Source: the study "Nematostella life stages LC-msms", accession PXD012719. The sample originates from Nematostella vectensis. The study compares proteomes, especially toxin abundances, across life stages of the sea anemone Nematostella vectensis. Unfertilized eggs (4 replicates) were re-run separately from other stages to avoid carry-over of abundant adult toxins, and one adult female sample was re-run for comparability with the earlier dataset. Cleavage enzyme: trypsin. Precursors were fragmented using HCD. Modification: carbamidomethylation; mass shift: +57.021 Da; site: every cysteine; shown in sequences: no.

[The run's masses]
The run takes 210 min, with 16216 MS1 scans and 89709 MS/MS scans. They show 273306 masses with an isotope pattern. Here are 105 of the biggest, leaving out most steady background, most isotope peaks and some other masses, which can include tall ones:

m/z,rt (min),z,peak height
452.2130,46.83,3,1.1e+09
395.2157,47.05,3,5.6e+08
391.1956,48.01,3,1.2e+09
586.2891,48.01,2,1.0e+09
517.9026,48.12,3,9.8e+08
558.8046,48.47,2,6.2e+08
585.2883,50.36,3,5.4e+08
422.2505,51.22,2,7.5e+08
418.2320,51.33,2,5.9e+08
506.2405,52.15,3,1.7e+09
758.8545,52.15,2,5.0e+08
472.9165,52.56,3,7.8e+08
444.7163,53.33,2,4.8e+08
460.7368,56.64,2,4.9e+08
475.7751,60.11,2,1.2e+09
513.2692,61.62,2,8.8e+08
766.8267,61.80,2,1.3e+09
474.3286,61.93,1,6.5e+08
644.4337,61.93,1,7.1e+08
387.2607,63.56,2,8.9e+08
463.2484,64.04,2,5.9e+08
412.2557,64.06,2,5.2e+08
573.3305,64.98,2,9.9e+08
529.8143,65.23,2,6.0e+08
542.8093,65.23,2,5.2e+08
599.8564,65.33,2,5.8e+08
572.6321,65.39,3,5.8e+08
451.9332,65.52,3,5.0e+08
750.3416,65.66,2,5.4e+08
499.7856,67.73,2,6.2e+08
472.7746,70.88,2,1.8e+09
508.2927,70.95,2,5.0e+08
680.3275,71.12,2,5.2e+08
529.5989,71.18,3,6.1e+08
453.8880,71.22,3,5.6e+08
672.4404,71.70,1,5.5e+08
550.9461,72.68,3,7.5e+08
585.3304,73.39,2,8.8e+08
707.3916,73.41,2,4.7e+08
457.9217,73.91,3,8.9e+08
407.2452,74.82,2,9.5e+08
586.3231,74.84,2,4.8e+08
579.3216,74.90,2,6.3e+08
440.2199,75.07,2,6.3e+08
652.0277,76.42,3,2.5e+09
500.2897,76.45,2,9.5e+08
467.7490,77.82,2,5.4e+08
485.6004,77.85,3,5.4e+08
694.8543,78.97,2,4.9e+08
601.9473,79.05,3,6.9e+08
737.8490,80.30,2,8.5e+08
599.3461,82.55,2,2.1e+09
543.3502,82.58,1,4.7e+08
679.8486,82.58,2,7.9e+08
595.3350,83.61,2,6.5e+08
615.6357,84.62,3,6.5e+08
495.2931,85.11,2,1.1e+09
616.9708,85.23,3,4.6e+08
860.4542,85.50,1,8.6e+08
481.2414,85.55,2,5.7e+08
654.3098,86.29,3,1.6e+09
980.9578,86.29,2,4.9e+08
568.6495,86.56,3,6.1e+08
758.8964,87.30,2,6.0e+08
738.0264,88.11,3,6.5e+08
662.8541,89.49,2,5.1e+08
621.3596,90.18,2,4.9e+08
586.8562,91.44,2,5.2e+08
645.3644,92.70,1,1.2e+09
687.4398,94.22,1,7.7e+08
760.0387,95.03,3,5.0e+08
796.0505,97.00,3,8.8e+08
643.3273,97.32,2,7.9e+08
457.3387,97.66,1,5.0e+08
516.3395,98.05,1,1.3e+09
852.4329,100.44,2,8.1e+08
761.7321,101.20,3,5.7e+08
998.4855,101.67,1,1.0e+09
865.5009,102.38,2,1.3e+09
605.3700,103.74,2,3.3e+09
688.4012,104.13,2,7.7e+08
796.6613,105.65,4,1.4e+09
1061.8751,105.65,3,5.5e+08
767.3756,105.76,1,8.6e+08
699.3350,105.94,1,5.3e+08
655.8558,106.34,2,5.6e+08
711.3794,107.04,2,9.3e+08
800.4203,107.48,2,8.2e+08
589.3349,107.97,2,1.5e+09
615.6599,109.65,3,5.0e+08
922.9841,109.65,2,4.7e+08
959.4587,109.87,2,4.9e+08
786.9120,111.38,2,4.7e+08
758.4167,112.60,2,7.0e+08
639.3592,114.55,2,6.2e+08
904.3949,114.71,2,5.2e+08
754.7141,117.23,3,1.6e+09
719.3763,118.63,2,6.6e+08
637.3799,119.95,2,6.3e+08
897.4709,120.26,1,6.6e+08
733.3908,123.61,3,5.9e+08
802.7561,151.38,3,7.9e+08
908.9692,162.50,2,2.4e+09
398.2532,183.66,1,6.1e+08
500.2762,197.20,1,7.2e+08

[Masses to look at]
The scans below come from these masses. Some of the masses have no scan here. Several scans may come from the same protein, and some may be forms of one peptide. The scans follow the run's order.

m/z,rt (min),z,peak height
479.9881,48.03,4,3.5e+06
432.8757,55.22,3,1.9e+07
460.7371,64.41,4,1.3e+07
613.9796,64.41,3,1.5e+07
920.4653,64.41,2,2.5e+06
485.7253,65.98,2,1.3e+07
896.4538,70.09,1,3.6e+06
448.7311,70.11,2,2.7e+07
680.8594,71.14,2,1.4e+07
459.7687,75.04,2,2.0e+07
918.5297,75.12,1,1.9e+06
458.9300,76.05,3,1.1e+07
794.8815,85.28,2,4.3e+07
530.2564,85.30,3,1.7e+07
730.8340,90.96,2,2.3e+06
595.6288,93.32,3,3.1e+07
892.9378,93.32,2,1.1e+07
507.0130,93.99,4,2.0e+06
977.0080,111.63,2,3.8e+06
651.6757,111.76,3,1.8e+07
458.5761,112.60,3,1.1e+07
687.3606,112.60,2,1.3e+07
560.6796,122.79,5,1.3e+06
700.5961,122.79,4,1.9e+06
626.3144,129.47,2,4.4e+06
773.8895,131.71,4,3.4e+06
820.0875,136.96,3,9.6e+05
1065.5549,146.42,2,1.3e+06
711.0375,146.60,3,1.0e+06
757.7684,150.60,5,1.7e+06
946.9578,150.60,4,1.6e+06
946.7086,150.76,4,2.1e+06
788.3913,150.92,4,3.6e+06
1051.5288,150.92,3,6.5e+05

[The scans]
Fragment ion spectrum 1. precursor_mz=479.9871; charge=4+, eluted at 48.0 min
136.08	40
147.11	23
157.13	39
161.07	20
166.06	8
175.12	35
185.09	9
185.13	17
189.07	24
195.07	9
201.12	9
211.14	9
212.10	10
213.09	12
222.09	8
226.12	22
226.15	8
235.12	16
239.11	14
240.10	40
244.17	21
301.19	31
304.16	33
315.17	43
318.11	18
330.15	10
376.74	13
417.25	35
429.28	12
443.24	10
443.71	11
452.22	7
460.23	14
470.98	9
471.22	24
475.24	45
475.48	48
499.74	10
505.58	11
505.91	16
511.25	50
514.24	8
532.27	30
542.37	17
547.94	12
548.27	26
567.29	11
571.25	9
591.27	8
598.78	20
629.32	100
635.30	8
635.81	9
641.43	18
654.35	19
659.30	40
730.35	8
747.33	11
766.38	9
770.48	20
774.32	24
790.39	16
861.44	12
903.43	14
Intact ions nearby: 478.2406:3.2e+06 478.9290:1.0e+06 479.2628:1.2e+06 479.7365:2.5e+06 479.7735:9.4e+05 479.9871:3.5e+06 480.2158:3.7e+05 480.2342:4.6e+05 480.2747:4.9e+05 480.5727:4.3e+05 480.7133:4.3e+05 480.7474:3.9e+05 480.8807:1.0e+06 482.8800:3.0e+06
Rank 1: QQQPDREYNKPDLER at M+1, 90%
Source protein: EF-hand domain-containing protein (NEMVEDRAFT_v1g240187, A7RRJ7)
Fragment assignments:
136.08 immonium Y
175.12 y1
185.09 PD-CO internal
213.09 PD internal
226.12 QP internal
226.15 KP internal
239.11 b2-H2O
240.10 b2-NH3
304.16 y2
315.17 y5²⁺
417.25 y3
475.24 precursor-H2O⁴⁺
475.48 precursor-NH3⁴⁺
511.25 y12³⁺
514.24 b8-H2O²⁺
532.27 y4
571.25 b9-H2O²⁺
629.32 y5
635.30 b10-H2O²⁺
635.81 b10-H2O²⁺ isotope
766.38 y12²⁺

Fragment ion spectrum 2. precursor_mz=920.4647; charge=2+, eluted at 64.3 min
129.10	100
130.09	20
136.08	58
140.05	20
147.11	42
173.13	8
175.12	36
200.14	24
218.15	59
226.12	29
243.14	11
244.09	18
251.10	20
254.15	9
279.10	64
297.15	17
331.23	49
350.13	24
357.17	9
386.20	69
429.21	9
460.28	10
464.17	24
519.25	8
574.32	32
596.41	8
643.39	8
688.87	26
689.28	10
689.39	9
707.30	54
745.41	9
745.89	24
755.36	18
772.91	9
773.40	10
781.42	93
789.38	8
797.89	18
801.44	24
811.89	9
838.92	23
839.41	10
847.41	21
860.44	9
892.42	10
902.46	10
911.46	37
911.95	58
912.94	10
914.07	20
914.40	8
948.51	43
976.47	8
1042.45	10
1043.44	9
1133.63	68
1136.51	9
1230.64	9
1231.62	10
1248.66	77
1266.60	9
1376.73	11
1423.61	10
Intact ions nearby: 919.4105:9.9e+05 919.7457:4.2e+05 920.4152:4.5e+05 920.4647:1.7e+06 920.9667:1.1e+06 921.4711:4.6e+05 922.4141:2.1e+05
Rank 1: YDANKDGKFNLNELAK, 99%
Source protein: EF-hand domain-containing protein (NEMVEDRAFT_v1g240187, A7RRJ7)
Fragment assignments:
129.10 y1-H2O
130.09 y1-NH3
136.08 immonium Y
147.11 y1
200.14 y2-H2O
218.15 y2
243.14 NK internal
244.09 NE internal
251.10 a2
279.10 b2
331.23 y3
350.13 b3
357.17 LNE internal
429.21 DANK internal
460.28 y4
464.17 b4
574.32 y5
688.87 y12²⁺
689.28 b6-H2O
707.30 b6
745.89 y13²⁺
755.36 b13²⁺
772.91 y14-NH3²⁺
773.40 y14-NH3²⁺ isotope
781.42 y14²⁺
801.44 y7
811.89 b14²⁺
838.92 y15²⁺
847.41 b15²⁺
892.42 b8
911.46 precursor-H2O²⁺
911.95 precursor-NH3²⁺
948.51 y8
1133.63 y10
1136.51 b10-NH3
1230.64 y11-H2O
1231.62 y11-NH3
1248.66 y11
1266.60 b11
1376.73 y12

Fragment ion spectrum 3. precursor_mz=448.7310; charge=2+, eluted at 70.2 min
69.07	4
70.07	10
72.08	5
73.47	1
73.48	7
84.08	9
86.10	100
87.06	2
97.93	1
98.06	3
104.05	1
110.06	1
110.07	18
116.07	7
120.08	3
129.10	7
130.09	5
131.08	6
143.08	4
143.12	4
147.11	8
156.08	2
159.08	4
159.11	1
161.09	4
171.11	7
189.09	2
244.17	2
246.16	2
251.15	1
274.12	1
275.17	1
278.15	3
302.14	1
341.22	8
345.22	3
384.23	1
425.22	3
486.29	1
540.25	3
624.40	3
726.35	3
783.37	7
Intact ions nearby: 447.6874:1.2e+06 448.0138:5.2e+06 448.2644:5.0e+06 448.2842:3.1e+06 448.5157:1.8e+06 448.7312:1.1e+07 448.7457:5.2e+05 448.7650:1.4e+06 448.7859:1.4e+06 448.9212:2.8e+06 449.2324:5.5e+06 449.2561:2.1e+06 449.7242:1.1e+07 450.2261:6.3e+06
Rank 1: IGSVDFMK, 99%
Source protein: EF-hand domain-containing protein (NEMVEDRAFT_v1g240187, A7RRJ7)
Fragment assignments:
72.08 immonium V
84.08 immonium K-NH3
86.10 immonium L/I
104.05 immonium M
120.08 immonium F
129.10 y1-H2O
130.09 y1-NH3
143.12 a2
147.11 y1
171.11 b2
278.15 y2
302.14 SVD internal
425.22 y3
540.25 y4
726.35 y6
783.37 y7

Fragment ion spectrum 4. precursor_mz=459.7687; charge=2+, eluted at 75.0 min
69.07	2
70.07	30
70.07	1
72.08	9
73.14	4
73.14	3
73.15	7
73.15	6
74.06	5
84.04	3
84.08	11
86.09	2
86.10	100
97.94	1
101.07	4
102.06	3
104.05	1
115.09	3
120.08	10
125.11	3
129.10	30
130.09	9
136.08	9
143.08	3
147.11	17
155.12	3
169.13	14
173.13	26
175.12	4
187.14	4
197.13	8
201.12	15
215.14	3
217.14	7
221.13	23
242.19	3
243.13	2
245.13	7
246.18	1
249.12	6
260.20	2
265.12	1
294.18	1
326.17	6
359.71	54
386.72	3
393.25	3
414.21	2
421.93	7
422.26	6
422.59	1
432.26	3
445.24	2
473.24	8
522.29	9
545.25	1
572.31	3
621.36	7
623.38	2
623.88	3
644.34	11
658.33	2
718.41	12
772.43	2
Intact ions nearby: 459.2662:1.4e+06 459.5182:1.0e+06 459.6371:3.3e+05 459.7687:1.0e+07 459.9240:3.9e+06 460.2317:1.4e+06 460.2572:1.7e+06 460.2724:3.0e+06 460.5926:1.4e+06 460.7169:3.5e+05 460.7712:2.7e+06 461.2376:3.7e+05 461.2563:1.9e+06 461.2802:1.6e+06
Rank 1: LSPVEFVK, 99%
Source protein: EF-hand domain-containing protein (NEMVEDRAFT_v1g240187, A7RRJ7)
Fragment assignments:
70.07 immonium P
72.08 immonium V
84.04 immonium E-H2O
84.08 immonium K-NH3
86.10 immonium L/I
102.06 immonium E
120.08 immonium F
129.10 y1-H2O
130.09 y1-NH3
147.11 y1
169.13 PV-CO internal
173.13 a2
197.13 PV internal
201.12 b2
246.18 y2
326.17 PVE internal
359.71 y6²⁺
393.25 y3
473.24 PVEF internal
522.29 y4
572.31 PVEFV internal
621.36 y5
718.41 y6
772.43 b7

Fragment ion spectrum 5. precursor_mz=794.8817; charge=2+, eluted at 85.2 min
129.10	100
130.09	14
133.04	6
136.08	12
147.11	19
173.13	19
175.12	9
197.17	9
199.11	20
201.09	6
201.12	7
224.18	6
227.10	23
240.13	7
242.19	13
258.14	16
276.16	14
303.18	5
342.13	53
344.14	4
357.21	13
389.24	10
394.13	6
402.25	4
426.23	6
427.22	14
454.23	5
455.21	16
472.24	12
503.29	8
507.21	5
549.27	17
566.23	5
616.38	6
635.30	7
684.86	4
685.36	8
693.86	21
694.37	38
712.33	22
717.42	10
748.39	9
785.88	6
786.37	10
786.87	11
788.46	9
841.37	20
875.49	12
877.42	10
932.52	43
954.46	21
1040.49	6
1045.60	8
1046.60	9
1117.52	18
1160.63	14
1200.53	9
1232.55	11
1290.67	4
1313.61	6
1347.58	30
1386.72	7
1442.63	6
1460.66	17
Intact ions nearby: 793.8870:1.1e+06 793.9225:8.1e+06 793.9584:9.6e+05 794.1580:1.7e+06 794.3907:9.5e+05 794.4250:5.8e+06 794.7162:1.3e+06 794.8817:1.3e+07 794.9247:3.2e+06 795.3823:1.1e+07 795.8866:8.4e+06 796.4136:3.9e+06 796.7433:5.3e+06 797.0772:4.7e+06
Rank 1: KLDDYIEYCLEK, 99%
Source protein: EF-hand domain-containing protein (NEMVEDRAFT_v1g240187, A7RRJ7)
Fragment assignments:
129.10 y1-H2O
130.09 y1-NH3
133.04 immonium C(cam)
136.08 immonium Y
147.11 y1
224.18 b2-H2O
242.19 b2
258.14 y2-H2O
276.16 y2
357.21 b3
389.24 y3
394.13 DDY internal
454.23 b4-H2O
455.21 b4-NH3
472.24 b4
507.21 LDDY internal
549.27 y4
566.23 IEYC internal
635.30 b5
712.33 y5
748.39 b6
785.88 precursor-H2O²⁺
786.37 precursor-NH3²⁺
786.87 precursor-NH3²⁺ isotope
841.37 y6
877.42 b7
954.46 y7
1040.49 b8
1117.52 y8
1200.53 b9
1232.55 y9
1313.61 b10
1347.58 y10
1460.66 y11

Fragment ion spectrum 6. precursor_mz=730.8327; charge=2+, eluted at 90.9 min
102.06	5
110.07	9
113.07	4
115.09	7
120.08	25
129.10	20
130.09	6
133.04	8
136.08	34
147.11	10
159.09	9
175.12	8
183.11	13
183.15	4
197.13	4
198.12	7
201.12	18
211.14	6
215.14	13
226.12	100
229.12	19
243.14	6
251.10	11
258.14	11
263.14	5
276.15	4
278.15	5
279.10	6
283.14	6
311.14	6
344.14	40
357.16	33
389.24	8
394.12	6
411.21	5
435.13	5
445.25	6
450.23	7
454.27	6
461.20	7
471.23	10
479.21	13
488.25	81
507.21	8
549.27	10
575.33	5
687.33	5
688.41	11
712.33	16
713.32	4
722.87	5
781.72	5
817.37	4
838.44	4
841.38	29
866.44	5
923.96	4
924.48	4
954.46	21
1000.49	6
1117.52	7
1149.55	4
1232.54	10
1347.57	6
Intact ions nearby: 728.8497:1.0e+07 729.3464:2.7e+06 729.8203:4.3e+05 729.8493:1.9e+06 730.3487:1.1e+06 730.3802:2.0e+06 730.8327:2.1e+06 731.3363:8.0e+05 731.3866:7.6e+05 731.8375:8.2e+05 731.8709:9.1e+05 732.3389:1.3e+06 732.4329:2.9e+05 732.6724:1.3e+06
Compared with scan 5, the neutral mass is about 128.10 Da lighter. Shared peaks include scan 5's y3, y4, y5, y6, y7, y8, y9 and y10. Shifted by that mass: that scan's b3 to 229.12 (b2 here), b4 to 344.14 (b3 here), b5 to 507.21 (b4 here).
Rank 1: LDDYIEYCLEK, 99%
Source protein: EF-hand domain-containing protein (NEMVEDRAFT_v1g240187, A7RRJ7)
Fragment assignments:
102.06 immonium E
129.10 y1-H2O
130.09 y1-NH3
133.04 immonium C(cam)
136.08 immonium Y
147.11 y1
201.12 a2
229.12 b2
258.14 y2-H2O
276.15 y2
344.14 b3
389.24 y3
394.12 DDY internal
479.21 a4
507.21 b4
549.27 y4
712.33 y5
841.38 y6
954.46 y7
1117.52 y8
1232.54 y9
1347.57 y10

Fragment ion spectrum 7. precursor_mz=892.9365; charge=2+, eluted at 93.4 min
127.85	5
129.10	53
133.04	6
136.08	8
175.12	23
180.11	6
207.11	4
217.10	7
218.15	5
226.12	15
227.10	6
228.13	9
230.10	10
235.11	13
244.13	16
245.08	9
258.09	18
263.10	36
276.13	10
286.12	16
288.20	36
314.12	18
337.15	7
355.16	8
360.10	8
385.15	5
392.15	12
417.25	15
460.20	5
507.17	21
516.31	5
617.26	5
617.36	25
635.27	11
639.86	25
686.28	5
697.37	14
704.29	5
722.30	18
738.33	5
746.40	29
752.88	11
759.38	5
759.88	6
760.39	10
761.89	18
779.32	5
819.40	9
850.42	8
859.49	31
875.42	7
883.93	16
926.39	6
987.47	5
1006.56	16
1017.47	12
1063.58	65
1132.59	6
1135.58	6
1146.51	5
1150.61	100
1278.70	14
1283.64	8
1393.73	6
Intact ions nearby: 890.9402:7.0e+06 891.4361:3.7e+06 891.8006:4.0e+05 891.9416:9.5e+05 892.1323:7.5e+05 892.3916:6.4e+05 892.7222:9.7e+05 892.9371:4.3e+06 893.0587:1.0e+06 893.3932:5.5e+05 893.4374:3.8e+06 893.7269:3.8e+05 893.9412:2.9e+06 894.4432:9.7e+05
Rank 1: FDEDKSGFLETVELR, 99%
Source protein: EF-hand domain-containing protein (NEMVEDRAFT_v1g240187, A7RRJ7)
Fragment assignments:
175.12 y1
235.11 a2
244.13 DK internal
245.08 DE internal
263.10 b2
288.20 y2
360.10 DED internal
392.15 b3
417.25 y3
460.20 EDKS internal
507.17 b4
516.31 y4
617.26 b5-H2O
617.36 y5
635.27 b5
639.86 y11²⁺
697.37 y12²⁺
704.29 b6-H2O
722.30 b6
746.40 y6
752.88 y13-H2O²⁺
761.89 y13²⁺
779.32 b7
819.40 y14²⁺
859.49 y7
883.93 precursor-H2O²⁺
926.39 b8
1006.56 y8
1063.58 y9
1150.61 y10
1278.70 y11
1393.73 y12

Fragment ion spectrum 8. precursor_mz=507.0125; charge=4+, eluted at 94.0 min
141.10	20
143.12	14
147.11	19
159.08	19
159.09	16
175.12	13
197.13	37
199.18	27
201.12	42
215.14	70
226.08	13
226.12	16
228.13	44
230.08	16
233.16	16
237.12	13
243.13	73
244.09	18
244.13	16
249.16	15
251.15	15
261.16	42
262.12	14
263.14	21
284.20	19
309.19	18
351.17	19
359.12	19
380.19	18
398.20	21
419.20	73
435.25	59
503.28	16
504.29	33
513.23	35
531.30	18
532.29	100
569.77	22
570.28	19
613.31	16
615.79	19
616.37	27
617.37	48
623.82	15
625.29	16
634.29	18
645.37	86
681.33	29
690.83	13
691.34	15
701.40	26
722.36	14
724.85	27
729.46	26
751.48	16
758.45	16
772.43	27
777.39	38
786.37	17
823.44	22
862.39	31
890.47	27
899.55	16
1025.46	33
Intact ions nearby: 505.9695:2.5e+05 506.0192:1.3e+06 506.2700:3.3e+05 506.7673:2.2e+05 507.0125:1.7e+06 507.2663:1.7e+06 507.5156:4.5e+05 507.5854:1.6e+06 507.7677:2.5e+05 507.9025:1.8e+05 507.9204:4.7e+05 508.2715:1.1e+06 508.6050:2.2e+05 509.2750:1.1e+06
Rank 1: FRDIILEIYDENKDNK, 99%
Source protein: EF-hand domain-containing protein (NEMVEDRAFT_v1g240187, A7RRJ7)
Fragment assignments:
147.11 y1
244.13 y2-NH3
261.16 y2
359.12 DEN internal
419.20 b3
435.25 b7-H2O²⁺
504.29 a4
513.23 y8²⁺
532.29 b4
569.77 y9²⁺
617.37 a5
625.29 y10-H2O²⁺
634.29 y10²⁺
645.37 b5
690.83 y11²⁺
691.34 y11²⁺ isotope
758.45 b6
862.39 y7
1025.46 y8

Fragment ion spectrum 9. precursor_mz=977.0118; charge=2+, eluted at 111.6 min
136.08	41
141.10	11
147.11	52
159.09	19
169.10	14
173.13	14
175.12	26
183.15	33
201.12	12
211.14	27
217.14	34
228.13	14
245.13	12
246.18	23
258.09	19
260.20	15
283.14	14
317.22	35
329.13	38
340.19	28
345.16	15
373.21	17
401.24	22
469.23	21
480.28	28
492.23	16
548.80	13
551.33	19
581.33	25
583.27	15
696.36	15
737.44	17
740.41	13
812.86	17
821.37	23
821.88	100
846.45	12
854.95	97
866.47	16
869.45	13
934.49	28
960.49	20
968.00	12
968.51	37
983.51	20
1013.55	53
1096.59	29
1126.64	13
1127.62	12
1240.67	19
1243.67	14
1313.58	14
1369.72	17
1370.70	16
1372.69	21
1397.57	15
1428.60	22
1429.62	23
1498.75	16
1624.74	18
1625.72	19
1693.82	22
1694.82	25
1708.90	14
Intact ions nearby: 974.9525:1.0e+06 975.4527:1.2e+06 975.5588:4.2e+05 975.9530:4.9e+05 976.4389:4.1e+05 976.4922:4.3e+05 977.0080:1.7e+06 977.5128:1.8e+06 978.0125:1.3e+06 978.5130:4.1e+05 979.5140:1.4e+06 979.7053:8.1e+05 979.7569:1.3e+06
Rank 1: MLPLEENIFETYGIKR, 99%
Source protein: EF-hand domain-containing protein (NEMVEDRAFT_v1g240187, A7RRJ7)
Fragment assignments:
136.08 immonium Y
175.12 y1
217.14 a2
245.13 b2
340.19 PLE internal
469.23 PLEE internal
583.27 PLEEN internal
696.36 PLEENI internal
737.44 y6
846.45 y14-NH3²⁺
854.95 y14²⁺
866.47 y7
968.00 precursor-H2O²⁺
968.51 precursor-NH3²⁺
1013.55 y8
1126.64 y9
1240.67 y10
1369.72 y11
1498.75 y12
1708.90 y14

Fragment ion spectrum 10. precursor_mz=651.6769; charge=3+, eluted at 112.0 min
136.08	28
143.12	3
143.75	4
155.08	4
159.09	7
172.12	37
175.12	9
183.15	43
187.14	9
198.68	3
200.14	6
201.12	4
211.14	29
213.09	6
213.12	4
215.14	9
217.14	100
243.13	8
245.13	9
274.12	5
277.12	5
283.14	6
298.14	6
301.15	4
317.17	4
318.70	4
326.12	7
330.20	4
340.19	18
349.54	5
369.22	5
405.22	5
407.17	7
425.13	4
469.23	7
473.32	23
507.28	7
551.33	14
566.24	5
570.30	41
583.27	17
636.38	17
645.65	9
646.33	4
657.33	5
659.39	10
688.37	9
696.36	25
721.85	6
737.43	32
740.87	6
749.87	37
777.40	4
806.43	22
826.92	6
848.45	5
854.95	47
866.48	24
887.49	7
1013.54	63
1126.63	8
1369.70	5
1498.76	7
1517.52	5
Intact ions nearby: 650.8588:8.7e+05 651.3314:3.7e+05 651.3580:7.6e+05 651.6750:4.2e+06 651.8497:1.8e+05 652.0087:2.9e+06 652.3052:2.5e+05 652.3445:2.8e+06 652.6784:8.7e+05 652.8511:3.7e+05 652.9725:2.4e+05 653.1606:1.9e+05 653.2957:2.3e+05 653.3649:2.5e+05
The same neutral mass as scan 9, in a different charge state and at about the same time. Shared peaks include scan 9's y1, y6, y7, y8, y9, y11, y12 and y14²⁺.
Rank 1: MLPLEENIFETYGIKR, 99%
Source protein: EF-hand domain-containing protein (NEMVEDRAFT_v1g240187, A7RRJ7)
Fragment assignments:
136.08 immonium Y
175.12 y1
183.15 LP-CO internal
200.14 y3-NH3²⁺
211.14 LP internal
215.14 LE-CO internal
217.14 a2
243.13 LE internal
245.13 b2
277.12 FE internal
318.70 y5²⁺
340.19 PLE internal
369.22 y6²⁺
469.23 PLEE internal
473.32 y4
507.28 y8²⁺
570.30 y14³⁺
583.27 PLEEN internal
636.38 y5
696.36 PLEENI internal
737.43 y6
740.87 y12-H2O²⁺
749.87 y12²⁺
806.43 y13²⁺
854.95 y14²⁺
866.48 y7
1013.54 y8
1126.63 y9
1369.70 y11
1498.76 y12

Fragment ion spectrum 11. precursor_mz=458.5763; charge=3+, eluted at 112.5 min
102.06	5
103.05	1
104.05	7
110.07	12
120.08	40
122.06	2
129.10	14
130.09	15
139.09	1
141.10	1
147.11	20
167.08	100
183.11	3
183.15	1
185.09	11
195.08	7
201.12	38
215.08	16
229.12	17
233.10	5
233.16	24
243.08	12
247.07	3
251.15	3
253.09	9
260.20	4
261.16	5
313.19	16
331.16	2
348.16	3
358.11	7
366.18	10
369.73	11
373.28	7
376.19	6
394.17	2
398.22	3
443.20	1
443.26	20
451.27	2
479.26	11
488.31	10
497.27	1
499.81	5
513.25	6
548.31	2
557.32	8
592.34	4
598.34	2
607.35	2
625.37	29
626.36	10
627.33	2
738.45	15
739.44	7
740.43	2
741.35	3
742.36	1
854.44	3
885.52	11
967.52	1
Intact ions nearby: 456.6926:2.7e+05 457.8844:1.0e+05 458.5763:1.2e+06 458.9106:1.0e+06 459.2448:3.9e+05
Rank 1: EMDLFIHDLLK, 99%
Source protein: EF-hand domain-containing protein (NEMVEDRAFT_v1g240187, A7RRJ7)
Fragment assignments:
102.06 a1
104.05 immonium M
110.07 immonium H
120.08 immonium F
129.10 y1-H2O
130.09 y1-NH3
147.11 y1
201.12 DL-CO internal
229.12 DL internal
233.10 a2
233.16 LF-CO internal
243.08 b2-H2O
247.07 MD internal
251.15 IH internal
253.09 HD internal
260.20 y2
261.16 LF internal
313.19 y5²⁺
358.11 b3-H2O
366.18 IHD internal
369.73 y6²⁺
373.28 y3
376.19 DLF internal
398.22 FIH internal
443.26 y7²⁺
479.26 IHDL internal
488.31 y4
499.81 y8²⁺
513.25 FIHD internal
548.31 y9-H2O²⁺
557.32 y9²⁺
607.35 y5-H2O
625.37 y5
738.45 y6
885.52 y7

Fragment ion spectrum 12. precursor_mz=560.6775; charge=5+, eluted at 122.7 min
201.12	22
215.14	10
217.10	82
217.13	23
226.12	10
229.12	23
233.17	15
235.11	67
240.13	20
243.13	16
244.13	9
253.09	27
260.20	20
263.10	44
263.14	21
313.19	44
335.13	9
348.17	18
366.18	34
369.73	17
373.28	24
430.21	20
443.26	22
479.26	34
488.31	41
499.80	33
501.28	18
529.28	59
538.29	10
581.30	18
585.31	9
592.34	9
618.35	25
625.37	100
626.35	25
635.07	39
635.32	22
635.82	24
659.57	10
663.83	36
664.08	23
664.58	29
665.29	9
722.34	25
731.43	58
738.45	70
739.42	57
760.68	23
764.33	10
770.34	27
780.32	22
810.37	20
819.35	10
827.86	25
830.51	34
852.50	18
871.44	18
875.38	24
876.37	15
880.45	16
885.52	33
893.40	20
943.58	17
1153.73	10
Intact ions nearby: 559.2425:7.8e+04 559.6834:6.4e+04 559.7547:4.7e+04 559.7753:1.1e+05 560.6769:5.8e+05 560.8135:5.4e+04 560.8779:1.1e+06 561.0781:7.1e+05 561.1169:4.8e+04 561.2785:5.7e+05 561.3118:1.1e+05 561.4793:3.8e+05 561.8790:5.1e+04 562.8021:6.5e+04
Against scan 11, the neutral mass is about 1425.64 Da heavier. Shared peaks include scan 11's y4, y5, y5²⁺, y6, y6²⁺, y7, y7²⁺ and y8²⁺.
Rank 1: FDSDKNGYIEEKEMDLFIHDLLK, 99%
Source protein: EF-hand domain-containing protein (NEMVEDRAFT_v1g240187, A7RRJ7)
Fragment assignments:
235.11 a2
260.20 y2
263.10 b2
313.19 y5²⁺
335.13 NGY internal
366.18 IHD internal
369.73 y6²⁺
373.28 y3
443.26 y7²⁺
479.26 IHDL internal
488.31 y4
499.80 y8²⁺
625.37 y5
738.45 y6
764.33 b7
871.44 y14-H2O²⁺
880.45 y14²⁺
885.52 y7

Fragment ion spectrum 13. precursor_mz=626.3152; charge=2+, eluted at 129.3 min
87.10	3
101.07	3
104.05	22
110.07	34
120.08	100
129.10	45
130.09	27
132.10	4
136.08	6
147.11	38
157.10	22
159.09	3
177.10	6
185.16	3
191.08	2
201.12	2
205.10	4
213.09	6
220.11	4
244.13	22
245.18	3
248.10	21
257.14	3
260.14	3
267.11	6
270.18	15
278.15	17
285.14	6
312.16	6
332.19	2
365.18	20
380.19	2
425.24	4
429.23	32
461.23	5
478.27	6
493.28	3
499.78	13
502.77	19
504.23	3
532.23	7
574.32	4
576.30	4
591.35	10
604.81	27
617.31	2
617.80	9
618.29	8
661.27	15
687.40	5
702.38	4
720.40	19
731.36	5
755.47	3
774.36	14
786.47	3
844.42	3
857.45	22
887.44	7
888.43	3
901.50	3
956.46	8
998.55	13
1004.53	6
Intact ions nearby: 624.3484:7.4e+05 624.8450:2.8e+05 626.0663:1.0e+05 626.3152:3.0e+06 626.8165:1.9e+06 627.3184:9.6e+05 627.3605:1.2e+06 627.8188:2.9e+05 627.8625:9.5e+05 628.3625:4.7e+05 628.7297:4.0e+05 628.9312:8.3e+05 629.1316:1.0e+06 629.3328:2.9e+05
Rank 1: [+43.0058]-GFFHELLSMK, 90%
Source protein: EF-hand domain-containing protein (NEMVEDRAFT_v1g240187, A7RRJ7)
Fragment assignments:
104.05 immonium M
110.07 immonium H
120.08 immonium F
129.10 y1-H2O
130.09 y1-NH3
147.11 y1
201.12 LS internal
220.11 a2
248.10 b2
257.14 FH-CO internal
260.14 y2-H2O
267.11 HE internal
278.15 y2
285.14 FH internal
365.18 y3
380.19 HEL internal
429.23 y7²⁺
478.27 y4
493.28 HELL internal
502.77 y8²⁺
504.23 a4
532.23 b4
576.30 y9²⁺
591.35 y5
617.31 precursor-H2O²⁺
617.80 precursor-NH3²⁺
661.27 b5
702.38 y6-H2O
720.40 y6
774.36 b6
857.45 y7
887.44 b7
956.46 b8-H2O
1004.53 y8

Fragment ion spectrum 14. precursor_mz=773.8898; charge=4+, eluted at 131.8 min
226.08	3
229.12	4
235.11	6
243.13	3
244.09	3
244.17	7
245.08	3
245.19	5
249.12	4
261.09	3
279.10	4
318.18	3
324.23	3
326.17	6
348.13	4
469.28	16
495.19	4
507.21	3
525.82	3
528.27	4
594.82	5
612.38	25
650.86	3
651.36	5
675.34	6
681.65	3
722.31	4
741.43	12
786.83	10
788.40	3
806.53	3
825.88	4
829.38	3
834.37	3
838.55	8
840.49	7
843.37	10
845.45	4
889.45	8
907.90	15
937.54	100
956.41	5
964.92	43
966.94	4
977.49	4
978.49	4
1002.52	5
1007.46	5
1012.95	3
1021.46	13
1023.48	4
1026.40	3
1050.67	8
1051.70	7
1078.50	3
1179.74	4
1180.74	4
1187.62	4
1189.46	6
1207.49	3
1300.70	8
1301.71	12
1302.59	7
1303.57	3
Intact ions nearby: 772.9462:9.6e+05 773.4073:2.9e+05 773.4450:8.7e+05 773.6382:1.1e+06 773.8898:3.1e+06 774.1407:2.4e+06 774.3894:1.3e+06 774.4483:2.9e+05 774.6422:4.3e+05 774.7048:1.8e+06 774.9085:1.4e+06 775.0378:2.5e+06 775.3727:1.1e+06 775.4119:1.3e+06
Rank 1: YDLDKDGRFSMDELENILPVEPNLLR at M+1, 90%
Source protein: EF-hand domain-containing protein (NEMVEDRAFT_v1g240187, A7RRJ7)
Fragment assignments:
226.08 EN-H2O internal
229.12 DL internal
235.11 FS internal
243.13 EL internal
244.09 EN internal
245.08 DE internal
261.09 b2-H2O
279.10 b2
324.23 ILP internal
326.17 PVE internal
469.28 y8²⁺
507.21 b4
525.82 y9²⁺
612.38 y5
722.31 b12²⁺
741.43 y6
786.83 b13²⁺
834.37 b14-H2O²⁺
840.49 y7
843.37 b14²⁺
907.90 b15²⁺
937.54 y8
956.41 b16-NH3²⁺
964.92 b16²⁺
1012.95 b17-NH3²⁺
1021.46 b17²⁺

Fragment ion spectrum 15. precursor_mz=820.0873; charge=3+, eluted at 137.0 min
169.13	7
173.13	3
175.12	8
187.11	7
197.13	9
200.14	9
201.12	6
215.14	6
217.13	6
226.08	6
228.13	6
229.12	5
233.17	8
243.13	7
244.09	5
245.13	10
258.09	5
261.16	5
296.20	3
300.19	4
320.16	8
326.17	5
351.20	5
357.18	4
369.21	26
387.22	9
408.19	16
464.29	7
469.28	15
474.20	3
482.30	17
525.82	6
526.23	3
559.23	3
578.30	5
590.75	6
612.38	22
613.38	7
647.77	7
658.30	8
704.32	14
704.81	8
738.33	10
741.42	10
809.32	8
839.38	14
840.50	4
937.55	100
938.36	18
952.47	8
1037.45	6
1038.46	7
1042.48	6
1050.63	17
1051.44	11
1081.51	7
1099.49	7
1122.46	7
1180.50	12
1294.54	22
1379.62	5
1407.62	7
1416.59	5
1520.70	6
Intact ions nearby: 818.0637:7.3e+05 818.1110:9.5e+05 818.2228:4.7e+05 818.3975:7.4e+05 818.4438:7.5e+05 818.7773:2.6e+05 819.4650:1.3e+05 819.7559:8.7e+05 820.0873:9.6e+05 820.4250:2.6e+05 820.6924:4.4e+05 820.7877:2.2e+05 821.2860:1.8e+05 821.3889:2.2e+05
Rank 1: DGRFSMDELENILPVEPNLLR at M+1, 99%
Source protein: EF-hand domain-containing protein (NEMVEDRAFT_v1g240187, A7RRJ7)
Fragment assignments:
169.13 PV-CO internal
175.12 y1
197.13 PV internal
200.14 NI-CO internal
201.12 VE-CO internal
215.14 EL-CO internal
226.08 EN-H2O internal
228.13 NI internal
229.12 VE internal
243.13 EL internal
244.09 EN internal
326.17 PVE internal
357.18 LEN internal
469.28 y8²⁺
525.82 y9²⁺
526.23 b9²⁺
590.75 b10²⁺
612.38 y5
647.77 b11²⁺
704.32 b12²⁺
741.42 y6
809.32 b7
840.50 y7
937.55 y8
938.36 b8
1050.63 y9
1051.44 b9
1180.50 b10
1294.54 b11
1407.62 b12
1520.70 b13

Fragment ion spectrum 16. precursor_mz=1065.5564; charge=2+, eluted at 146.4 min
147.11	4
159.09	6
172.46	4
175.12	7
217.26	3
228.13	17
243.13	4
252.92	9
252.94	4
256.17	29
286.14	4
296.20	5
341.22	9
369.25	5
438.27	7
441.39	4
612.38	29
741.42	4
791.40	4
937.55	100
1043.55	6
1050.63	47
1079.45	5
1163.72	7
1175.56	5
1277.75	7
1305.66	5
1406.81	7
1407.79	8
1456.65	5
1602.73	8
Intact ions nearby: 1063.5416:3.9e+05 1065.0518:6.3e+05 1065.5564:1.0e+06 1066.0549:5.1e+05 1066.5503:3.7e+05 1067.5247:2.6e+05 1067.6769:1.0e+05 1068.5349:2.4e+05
Rank 1: FSMDELENILPVEPNLLR at M+1, 90%
Source protein: EF-hand domain-containing protein (NEMVEDRAFT_v1g240187, A7RRJ7)
Fragment assignments:
175.12 y1
228.13 NI internal
243.13 EL internal
341.22 NIL internal
438.27 NILP internal
612.38 y5
741.42 y6
937.55 y8
1050.63 y9
1079.45 b9
1163.72 y10
1277.75 y11
1406.81 y12

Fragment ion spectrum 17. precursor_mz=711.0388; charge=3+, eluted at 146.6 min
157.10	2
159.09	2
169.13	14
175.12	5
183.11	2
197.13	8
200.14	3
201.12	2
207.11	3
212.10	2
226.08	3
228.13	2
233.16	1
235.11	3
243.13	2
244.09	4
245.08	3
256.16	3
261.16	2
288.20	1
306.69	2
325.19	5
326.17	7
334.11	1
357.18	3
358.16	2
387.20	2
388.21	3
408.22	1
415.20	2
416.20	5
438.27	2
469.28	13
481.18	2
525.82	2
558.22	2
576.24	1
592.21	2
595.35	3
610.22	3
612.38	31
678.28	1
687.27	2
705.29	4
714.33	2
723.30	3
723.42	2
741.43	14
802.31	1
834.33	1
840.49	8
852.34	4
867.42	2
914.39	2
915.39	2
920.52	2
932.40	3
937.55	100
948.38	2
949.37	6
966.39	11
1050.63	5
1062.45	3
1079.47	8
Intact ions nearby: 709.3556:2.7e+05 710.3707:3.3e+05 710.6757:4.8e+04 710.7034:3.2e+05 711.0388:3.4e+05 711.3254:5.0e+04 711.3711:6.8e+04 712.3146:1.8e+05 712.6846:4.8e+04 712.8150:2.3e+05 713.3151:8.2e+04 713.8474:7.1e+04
Rank 1: FSMDELENILPVEPNLLR at M+2, 99%
Source protein: EF-hand domain-containing protein (NEMVEDRAFT_v1g240187, A7RRJ7)
Fragment assignments:
169.13 PV-CO internal
175.12 y1
197.13 PV internal
200.14 NI-CO internal
207.11 a2
212.10 PN internal
226.08 EN-H2O internal
228.13 NI internal
235.11 b2
243.13 EL internal
244.09 EN internal
245.08 DE internal
288.20 y2
306.69 y5²⁺
325.19 PNL internal
326.17 PVE internal
334.11 SMD internal
357.18 LEN internal
358.16 DEL internal
438.27 NILP internal
469.28 y8²⁺
481.18 b4
525.82 y9²⁺
592.21 b5-H2O
595.35 y5-NH3
610.22 b5
612.38 y5
705.29 b6-H2O
723.30 b6
723.42 y6-H2O
741.43 y6
834.33 b7-H2O
840.49 y7
852.34 b7
920.52 y8-NH3
937.55 y8
948.38 b8-H2O
966.39 b8
1050.63 y9
1062.45 b9-NH3
1079.47 b9

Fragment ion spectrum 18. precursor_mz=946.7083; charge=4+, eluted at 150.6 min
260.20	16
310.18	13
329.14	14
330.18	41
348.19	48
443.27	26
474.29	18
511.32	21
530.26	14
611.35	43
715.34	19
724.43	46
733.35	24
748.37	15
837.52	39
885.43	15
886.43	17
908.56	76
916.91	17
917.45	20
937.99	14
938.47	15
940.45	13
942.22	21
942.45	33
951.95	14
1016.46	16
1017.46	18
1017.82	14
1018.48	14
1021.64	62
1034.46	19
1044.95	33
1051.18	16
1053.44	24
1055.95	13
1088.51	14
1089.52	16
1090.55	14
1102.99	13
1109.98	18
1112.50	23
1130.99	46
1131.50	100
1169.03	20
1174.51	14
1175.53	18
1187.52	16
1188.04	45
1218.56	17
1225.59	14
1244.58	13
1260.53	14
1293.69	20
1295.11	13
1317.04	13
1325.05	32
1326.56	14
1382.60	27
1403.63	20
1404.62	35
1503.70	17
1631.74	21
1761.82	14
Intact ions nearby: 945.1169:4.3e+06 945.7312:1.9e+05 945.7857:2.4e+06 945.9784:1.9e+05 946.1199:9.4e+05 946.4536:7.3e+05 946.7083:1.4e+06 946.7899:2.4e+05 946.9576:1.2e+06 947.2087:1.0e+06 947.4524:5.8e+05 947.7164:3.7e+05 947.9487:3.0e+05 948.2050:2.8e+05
Rank 1: EDFNKVWDYYDKDNSGEIEGDEILALLHDVLK at M+1, 99%
Source protein: EF-hand domain-containing protein (NEMVEDRAFT_v1g240187, A7RRJ7)
Fragment assignments:
260.20 y2
474.29 y4
511.32 y9²⁺
611.35 y5
715.34 b6-H2O
724.43 y6
733.35 b6
837.52 y7
908.56 y8
1016.46 b8-H2O
1017.46 b8-H2O isotope
1021.64 y9
1034.46 b8
1053.44 b17²⁺
1090.55 y20²⁺
1109.98 b18²⁺
1174.51 b19²⁺
1260.53 b21²⁺
1325.05 b22²⁺

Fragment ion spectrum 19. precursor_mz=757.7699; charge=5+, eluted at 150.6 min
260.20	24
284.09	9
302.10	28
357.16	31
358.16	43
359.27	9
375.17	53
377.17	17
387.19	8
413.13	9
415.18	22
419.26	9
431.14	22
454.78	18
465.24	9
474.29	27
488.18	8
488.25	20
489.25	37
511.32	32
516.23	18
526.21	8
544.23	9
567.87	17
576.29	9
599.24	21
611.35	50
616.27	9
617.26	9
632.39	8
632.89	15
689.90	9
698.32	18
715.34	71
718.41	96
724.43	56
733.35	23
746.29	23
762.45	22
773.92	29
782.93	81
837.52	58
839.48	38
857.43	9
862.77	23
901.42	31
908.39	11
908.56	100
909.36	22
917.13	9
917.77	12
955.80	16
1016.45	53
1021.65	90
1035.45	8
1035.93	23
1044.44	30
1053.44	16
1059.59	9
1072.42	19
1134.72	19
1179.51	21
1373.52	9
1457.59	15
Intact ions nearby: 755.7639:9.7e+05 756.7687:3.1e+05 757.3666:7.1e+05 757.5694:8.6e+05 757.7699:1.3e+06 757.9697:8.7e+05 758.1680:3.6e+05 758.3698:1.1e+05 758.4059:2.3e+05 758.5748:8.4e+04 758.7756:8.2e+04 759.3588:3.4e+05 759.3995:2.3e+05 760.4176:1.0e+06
Rank 1: EDFNKVWDYYDKDNSGEIEGDEILALLHDVLK at M+2, 99%
Source protein: EF-hand domain-containing protein (NEMVEDRAFT_v1g240187, A7RRJ7)
Fragment assignments:
260.20 y2
284.09 EGD-H2O internal
302.10 EGD internal
358.16 DEI internal
359.27 y3
387.19 SGEI internal
415.18 IEGD internal
419.26 y7²⁺
431.14 EGDE internal
454.78 y8²⁺
465.24 LHDV internal
474.29 y4
488.18 b4-H2O
511.32 y9²⁺
567.87 y10²⁺
611.35 y5
616.27 b5-H2O
617.26 b5-NH3
632.39 y11²⁺
632.89 y11²⁺ isotope
689.90 y12²⁺
715.34 b6-H2O
718.41 y13²⁺
724.43 y6
733.35 b6
773.92 y14-H2O²⁺
782.93 y14²⁺
837.52 y7
839.48 y15²⁺
862.77 y23³⁺
901.42 b7-H2O
908.39 b14-NH3²⁺
908.56 y8
917.13 y24³⁺
1016.45 b8-H2O
1021.65 y9
1044.44 b17-H2O²⁺
1053.44 b17²⁺
1134.72 y10
1179.51 b9-H2O
1457.59 b11-H2O

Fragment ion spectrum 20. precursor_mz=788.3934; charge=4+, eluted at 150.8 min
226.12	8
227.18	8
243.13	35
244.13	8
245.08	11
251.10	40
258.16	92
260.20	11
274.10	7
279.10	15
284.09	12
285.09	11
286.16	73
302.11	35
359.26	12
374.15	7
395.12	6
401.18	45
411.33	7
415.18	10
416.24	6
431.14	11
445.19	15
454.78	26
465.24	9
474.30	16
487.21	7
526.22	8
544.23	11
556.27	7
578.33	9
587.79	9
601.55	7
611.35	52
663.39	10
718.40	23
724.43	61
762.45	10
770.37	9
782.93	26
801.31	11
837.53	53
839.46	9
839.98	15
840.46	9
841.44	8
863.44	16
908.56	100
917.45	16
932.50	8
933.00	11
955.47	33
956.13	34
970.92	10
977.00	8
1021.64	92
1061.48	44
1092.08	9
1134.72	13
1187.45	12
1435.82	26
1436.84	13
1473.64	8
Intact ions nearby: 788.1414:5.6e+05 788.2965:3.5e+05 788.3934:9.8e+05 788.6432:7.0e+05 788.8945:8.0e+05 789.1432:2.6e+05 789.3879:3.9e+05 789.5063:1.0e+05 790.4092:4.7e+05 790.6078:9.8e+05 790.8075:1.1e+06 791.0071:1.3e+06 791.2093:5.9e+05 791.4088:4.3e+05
Rank 1: VWDYYDKDNSGEIEGDEILALLHDVLK at M+1, 95%
Source protein: EF-hand domain-containing protein (NEMVEDRAFT_v1g240187, A7RRJ7)
Fragment assignments:
227.18 IL internal
243.13 EI internal
244.13 DK internal
245.08 DE internal
251.10 DY-CO internal
258.16 a2
260.20 y2
274.10 SGE internal
279.10 DY internal
286.16 b2
359.26 y3
401.18 b3
415.18 IEGD internal
431.14 EGDE internal
454.78 y8²⁺
465.24 LHDV internal
474.30 y4
611.35 y5
718.40 y13²⁺
724.43 y6
782.93 y14²⁺
839.46 y15²⁺
908.56 y8
932.50 y17²⁺
933.00 y17²⁺ isotope
955.47 y25³⁺
1021.64 y9
1134.72 y10
1435.82 y13

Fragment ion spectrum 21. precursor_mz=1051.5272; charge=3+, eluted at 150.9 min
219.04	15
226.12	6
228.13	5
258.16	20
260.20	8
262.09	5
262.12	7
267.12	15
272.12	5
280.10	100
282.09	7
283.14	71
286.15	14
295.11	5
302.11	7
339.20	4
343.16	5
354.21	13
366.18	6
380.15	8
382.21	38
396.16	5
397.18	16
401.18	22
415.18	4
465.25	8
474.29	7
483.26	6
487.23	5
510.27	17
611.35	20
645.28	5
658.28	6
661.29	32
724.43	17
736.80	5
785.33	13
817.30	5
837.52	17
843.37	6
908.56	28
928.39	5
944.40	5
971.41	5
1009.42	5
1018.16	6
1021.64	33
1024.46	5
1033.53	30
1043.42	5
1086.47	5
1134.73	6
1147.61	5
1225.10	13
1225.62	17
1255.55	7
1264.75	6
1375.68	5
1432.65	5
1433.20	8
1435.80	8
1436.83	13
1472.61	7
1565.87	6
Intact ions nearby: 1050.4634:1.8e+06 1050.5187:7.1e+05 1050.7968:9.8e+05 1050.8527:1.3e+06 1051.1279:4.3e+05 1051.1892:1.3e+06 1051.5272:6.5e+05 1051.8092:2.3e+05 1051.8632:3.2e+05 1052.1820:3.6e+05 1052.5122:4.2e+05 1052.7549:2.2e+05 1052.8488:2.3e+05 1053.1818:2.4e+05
Rank 1: VWDYYDKDNSGEIEGDEILALLHDVLK at M+3, 85%; VWDYYDKDN[+0.9840]SGEIEGDEILALLHDVLK at M+2, 5%
Source protein: EF-hand domain-containing protein (NEMVEDRAFT_v1g240187, A7RRJ7)
Fragment assignments under the best match:
258.16 a2
260.20 y2
286.15 b2
366.18 LHD internal
401.18 b3
415.18 IEGD internal
465.25 LHDV internal
474.29 y4
611.35 y5
724.43 y6
736.80 b12²⁺
837.52 y7
908.56 y8
1021.64 y9
1134.73 y10
1472.61 b12

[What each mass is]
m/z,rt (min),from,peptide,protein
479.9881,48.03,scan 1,QQQPDREYNKPDLER at M+1,EF-hand domain-containing protein (A7RRJ7)
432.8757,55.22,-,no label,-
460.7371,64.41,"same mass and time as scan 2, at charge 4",YDANKDGKFNLNELAK,EF-hand domain-containing protein (A7RRJ7)
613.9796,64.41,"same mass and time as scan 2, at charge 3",YDANKDGKFNLNELAK,EF-hand domain-containing protein (A7RRJ7)
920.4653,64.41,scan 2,YDANKDGKFNLNELAK,EF-hand domain-containing protein (A7RRJ7)
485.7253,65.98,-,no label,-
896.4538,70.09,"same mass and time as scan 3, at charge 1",IGSVDFMK,EF-hand domain-containing protein (A7RRJ7)
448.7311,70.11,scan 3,IGSVDFMK,EF-hand domain-containing protein (A7RRJ7)
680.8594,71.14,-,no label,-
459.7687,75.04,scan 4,LSPVEFVK,EF-hand domain-containing protein (A7RRJ7)
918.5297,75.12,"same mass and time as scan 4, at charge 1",LSPVEFVK,EF-hand domain-containing protein (A7RRJ7)
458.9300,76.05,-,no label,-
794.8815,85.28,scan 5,KLDDYIEYCLEK,EF-hand domain-containing protein (A7RRJ7)
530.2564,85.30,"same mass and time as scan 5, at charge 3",KLDDYIEYCLEK,EF-hand domain-containing protein (A7RRJ7)
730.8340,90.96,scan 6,LDDYIEYCLEK,EF-hand domain-containing protein (A7RRJ7)
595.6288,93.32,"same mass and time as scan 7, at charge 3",FDEDKSGFLETVELR,EF-hand domain-containing protein (A7RRJ7)
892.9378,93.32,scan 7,FDEDKSGFLETVELR,EF-hand domain-containing protein (A7RRJ7)
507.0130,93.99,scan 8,FRDIILEIYDENKDNK,EF-hand domain-containing protein (A7RRJ7)
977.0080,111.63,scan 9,MLPLEENIFETYGIKR,EF-hand domain-containing protein (A7RRJ7)
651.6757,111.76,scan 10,MLPLEENIFETYGIKR,EF-hand domain-containing protein (A7RRJ7)
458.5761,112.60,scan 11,EMDLFIHDLLK,EF-hand domain-containing protein (A7RRJ7)
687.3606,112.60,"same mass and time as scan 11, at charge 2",EMDLFIHDLLK,EF-hand domain-containing protein (A7RRJ7)
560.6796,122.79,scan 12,FDSDKNGYIEEKEMDLFIHDLLK,EF-hand domain-containing protein (A7RRJ7)
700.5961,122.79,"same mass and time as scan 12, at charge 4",FDSDKNGYIEEKEMDLFIHDLLK,EF-hand domain-containing protein (A7RRJ7)
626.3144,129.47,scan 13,[+43.0058]-GFFHELLSMK,EF-hand domain-containing protein (A7RRJ7)
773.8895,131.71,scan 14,YDLDKDGRFSMDELENILPVEPNLLR at M+1,EF-hand domain-containing protein (A7RRJ7)
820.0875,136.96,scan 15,DGRFSMDELENILPVEPNLLR at M+1,EF-hand domain-containing protein (A7RRJ7)
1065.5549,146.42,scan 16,FSMDELENILPVEPNLLR at M+1,EF-hand domain-containing protein (A7RRJ7)
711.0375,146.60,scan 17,FSMDELENILPVEPNLLR at M+2,EF-hand domain-containing protein (A7RRJ7)
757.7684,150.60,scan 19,EDFNKVWDYYDKDNSGEIEGDEILALLHDVLK at M+2,EF-hand domain-containing protein (A7RRJ7)
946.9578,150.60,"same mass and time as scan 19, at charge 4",EDFNKVWDYYDKDNSGEIEGDEILALLHDVLK at M+2,EF-hand domain-containing protein (A7RRJ7)
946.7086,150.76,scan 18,EDFNKVWDYYDKDNSGEIEGDEILALLHDVLK at M+1,EF-hand domain-containing protein (A7RRJ7)
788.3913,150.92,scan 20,VWDYYDKDNSGEIEGDEILALLHDVLK at M+1,EF-hand domain-containing protein (A7RRJ7)
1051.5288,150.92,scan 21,VWDYYDKDNSGEIEGDEILALLHDVLK at M+3,EF-hand domain-containing protein (A7RRJ7)

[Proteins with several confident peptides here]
- Scans 1, 2, 3, 4, 5, 6, 7, 8, 9, 10, 11, 12, 13, 14, 15, 16, 17, 18, 19, 20 and 21: 17 peptides of EF-hand domain-containing protein (NEMVEDRAFT_v1g240187, A7RRJ7). These scans cover residues 8-15, 20-42, 65-90, 99-106, 111-135, 144-187 and 192-254 of its 268 residues.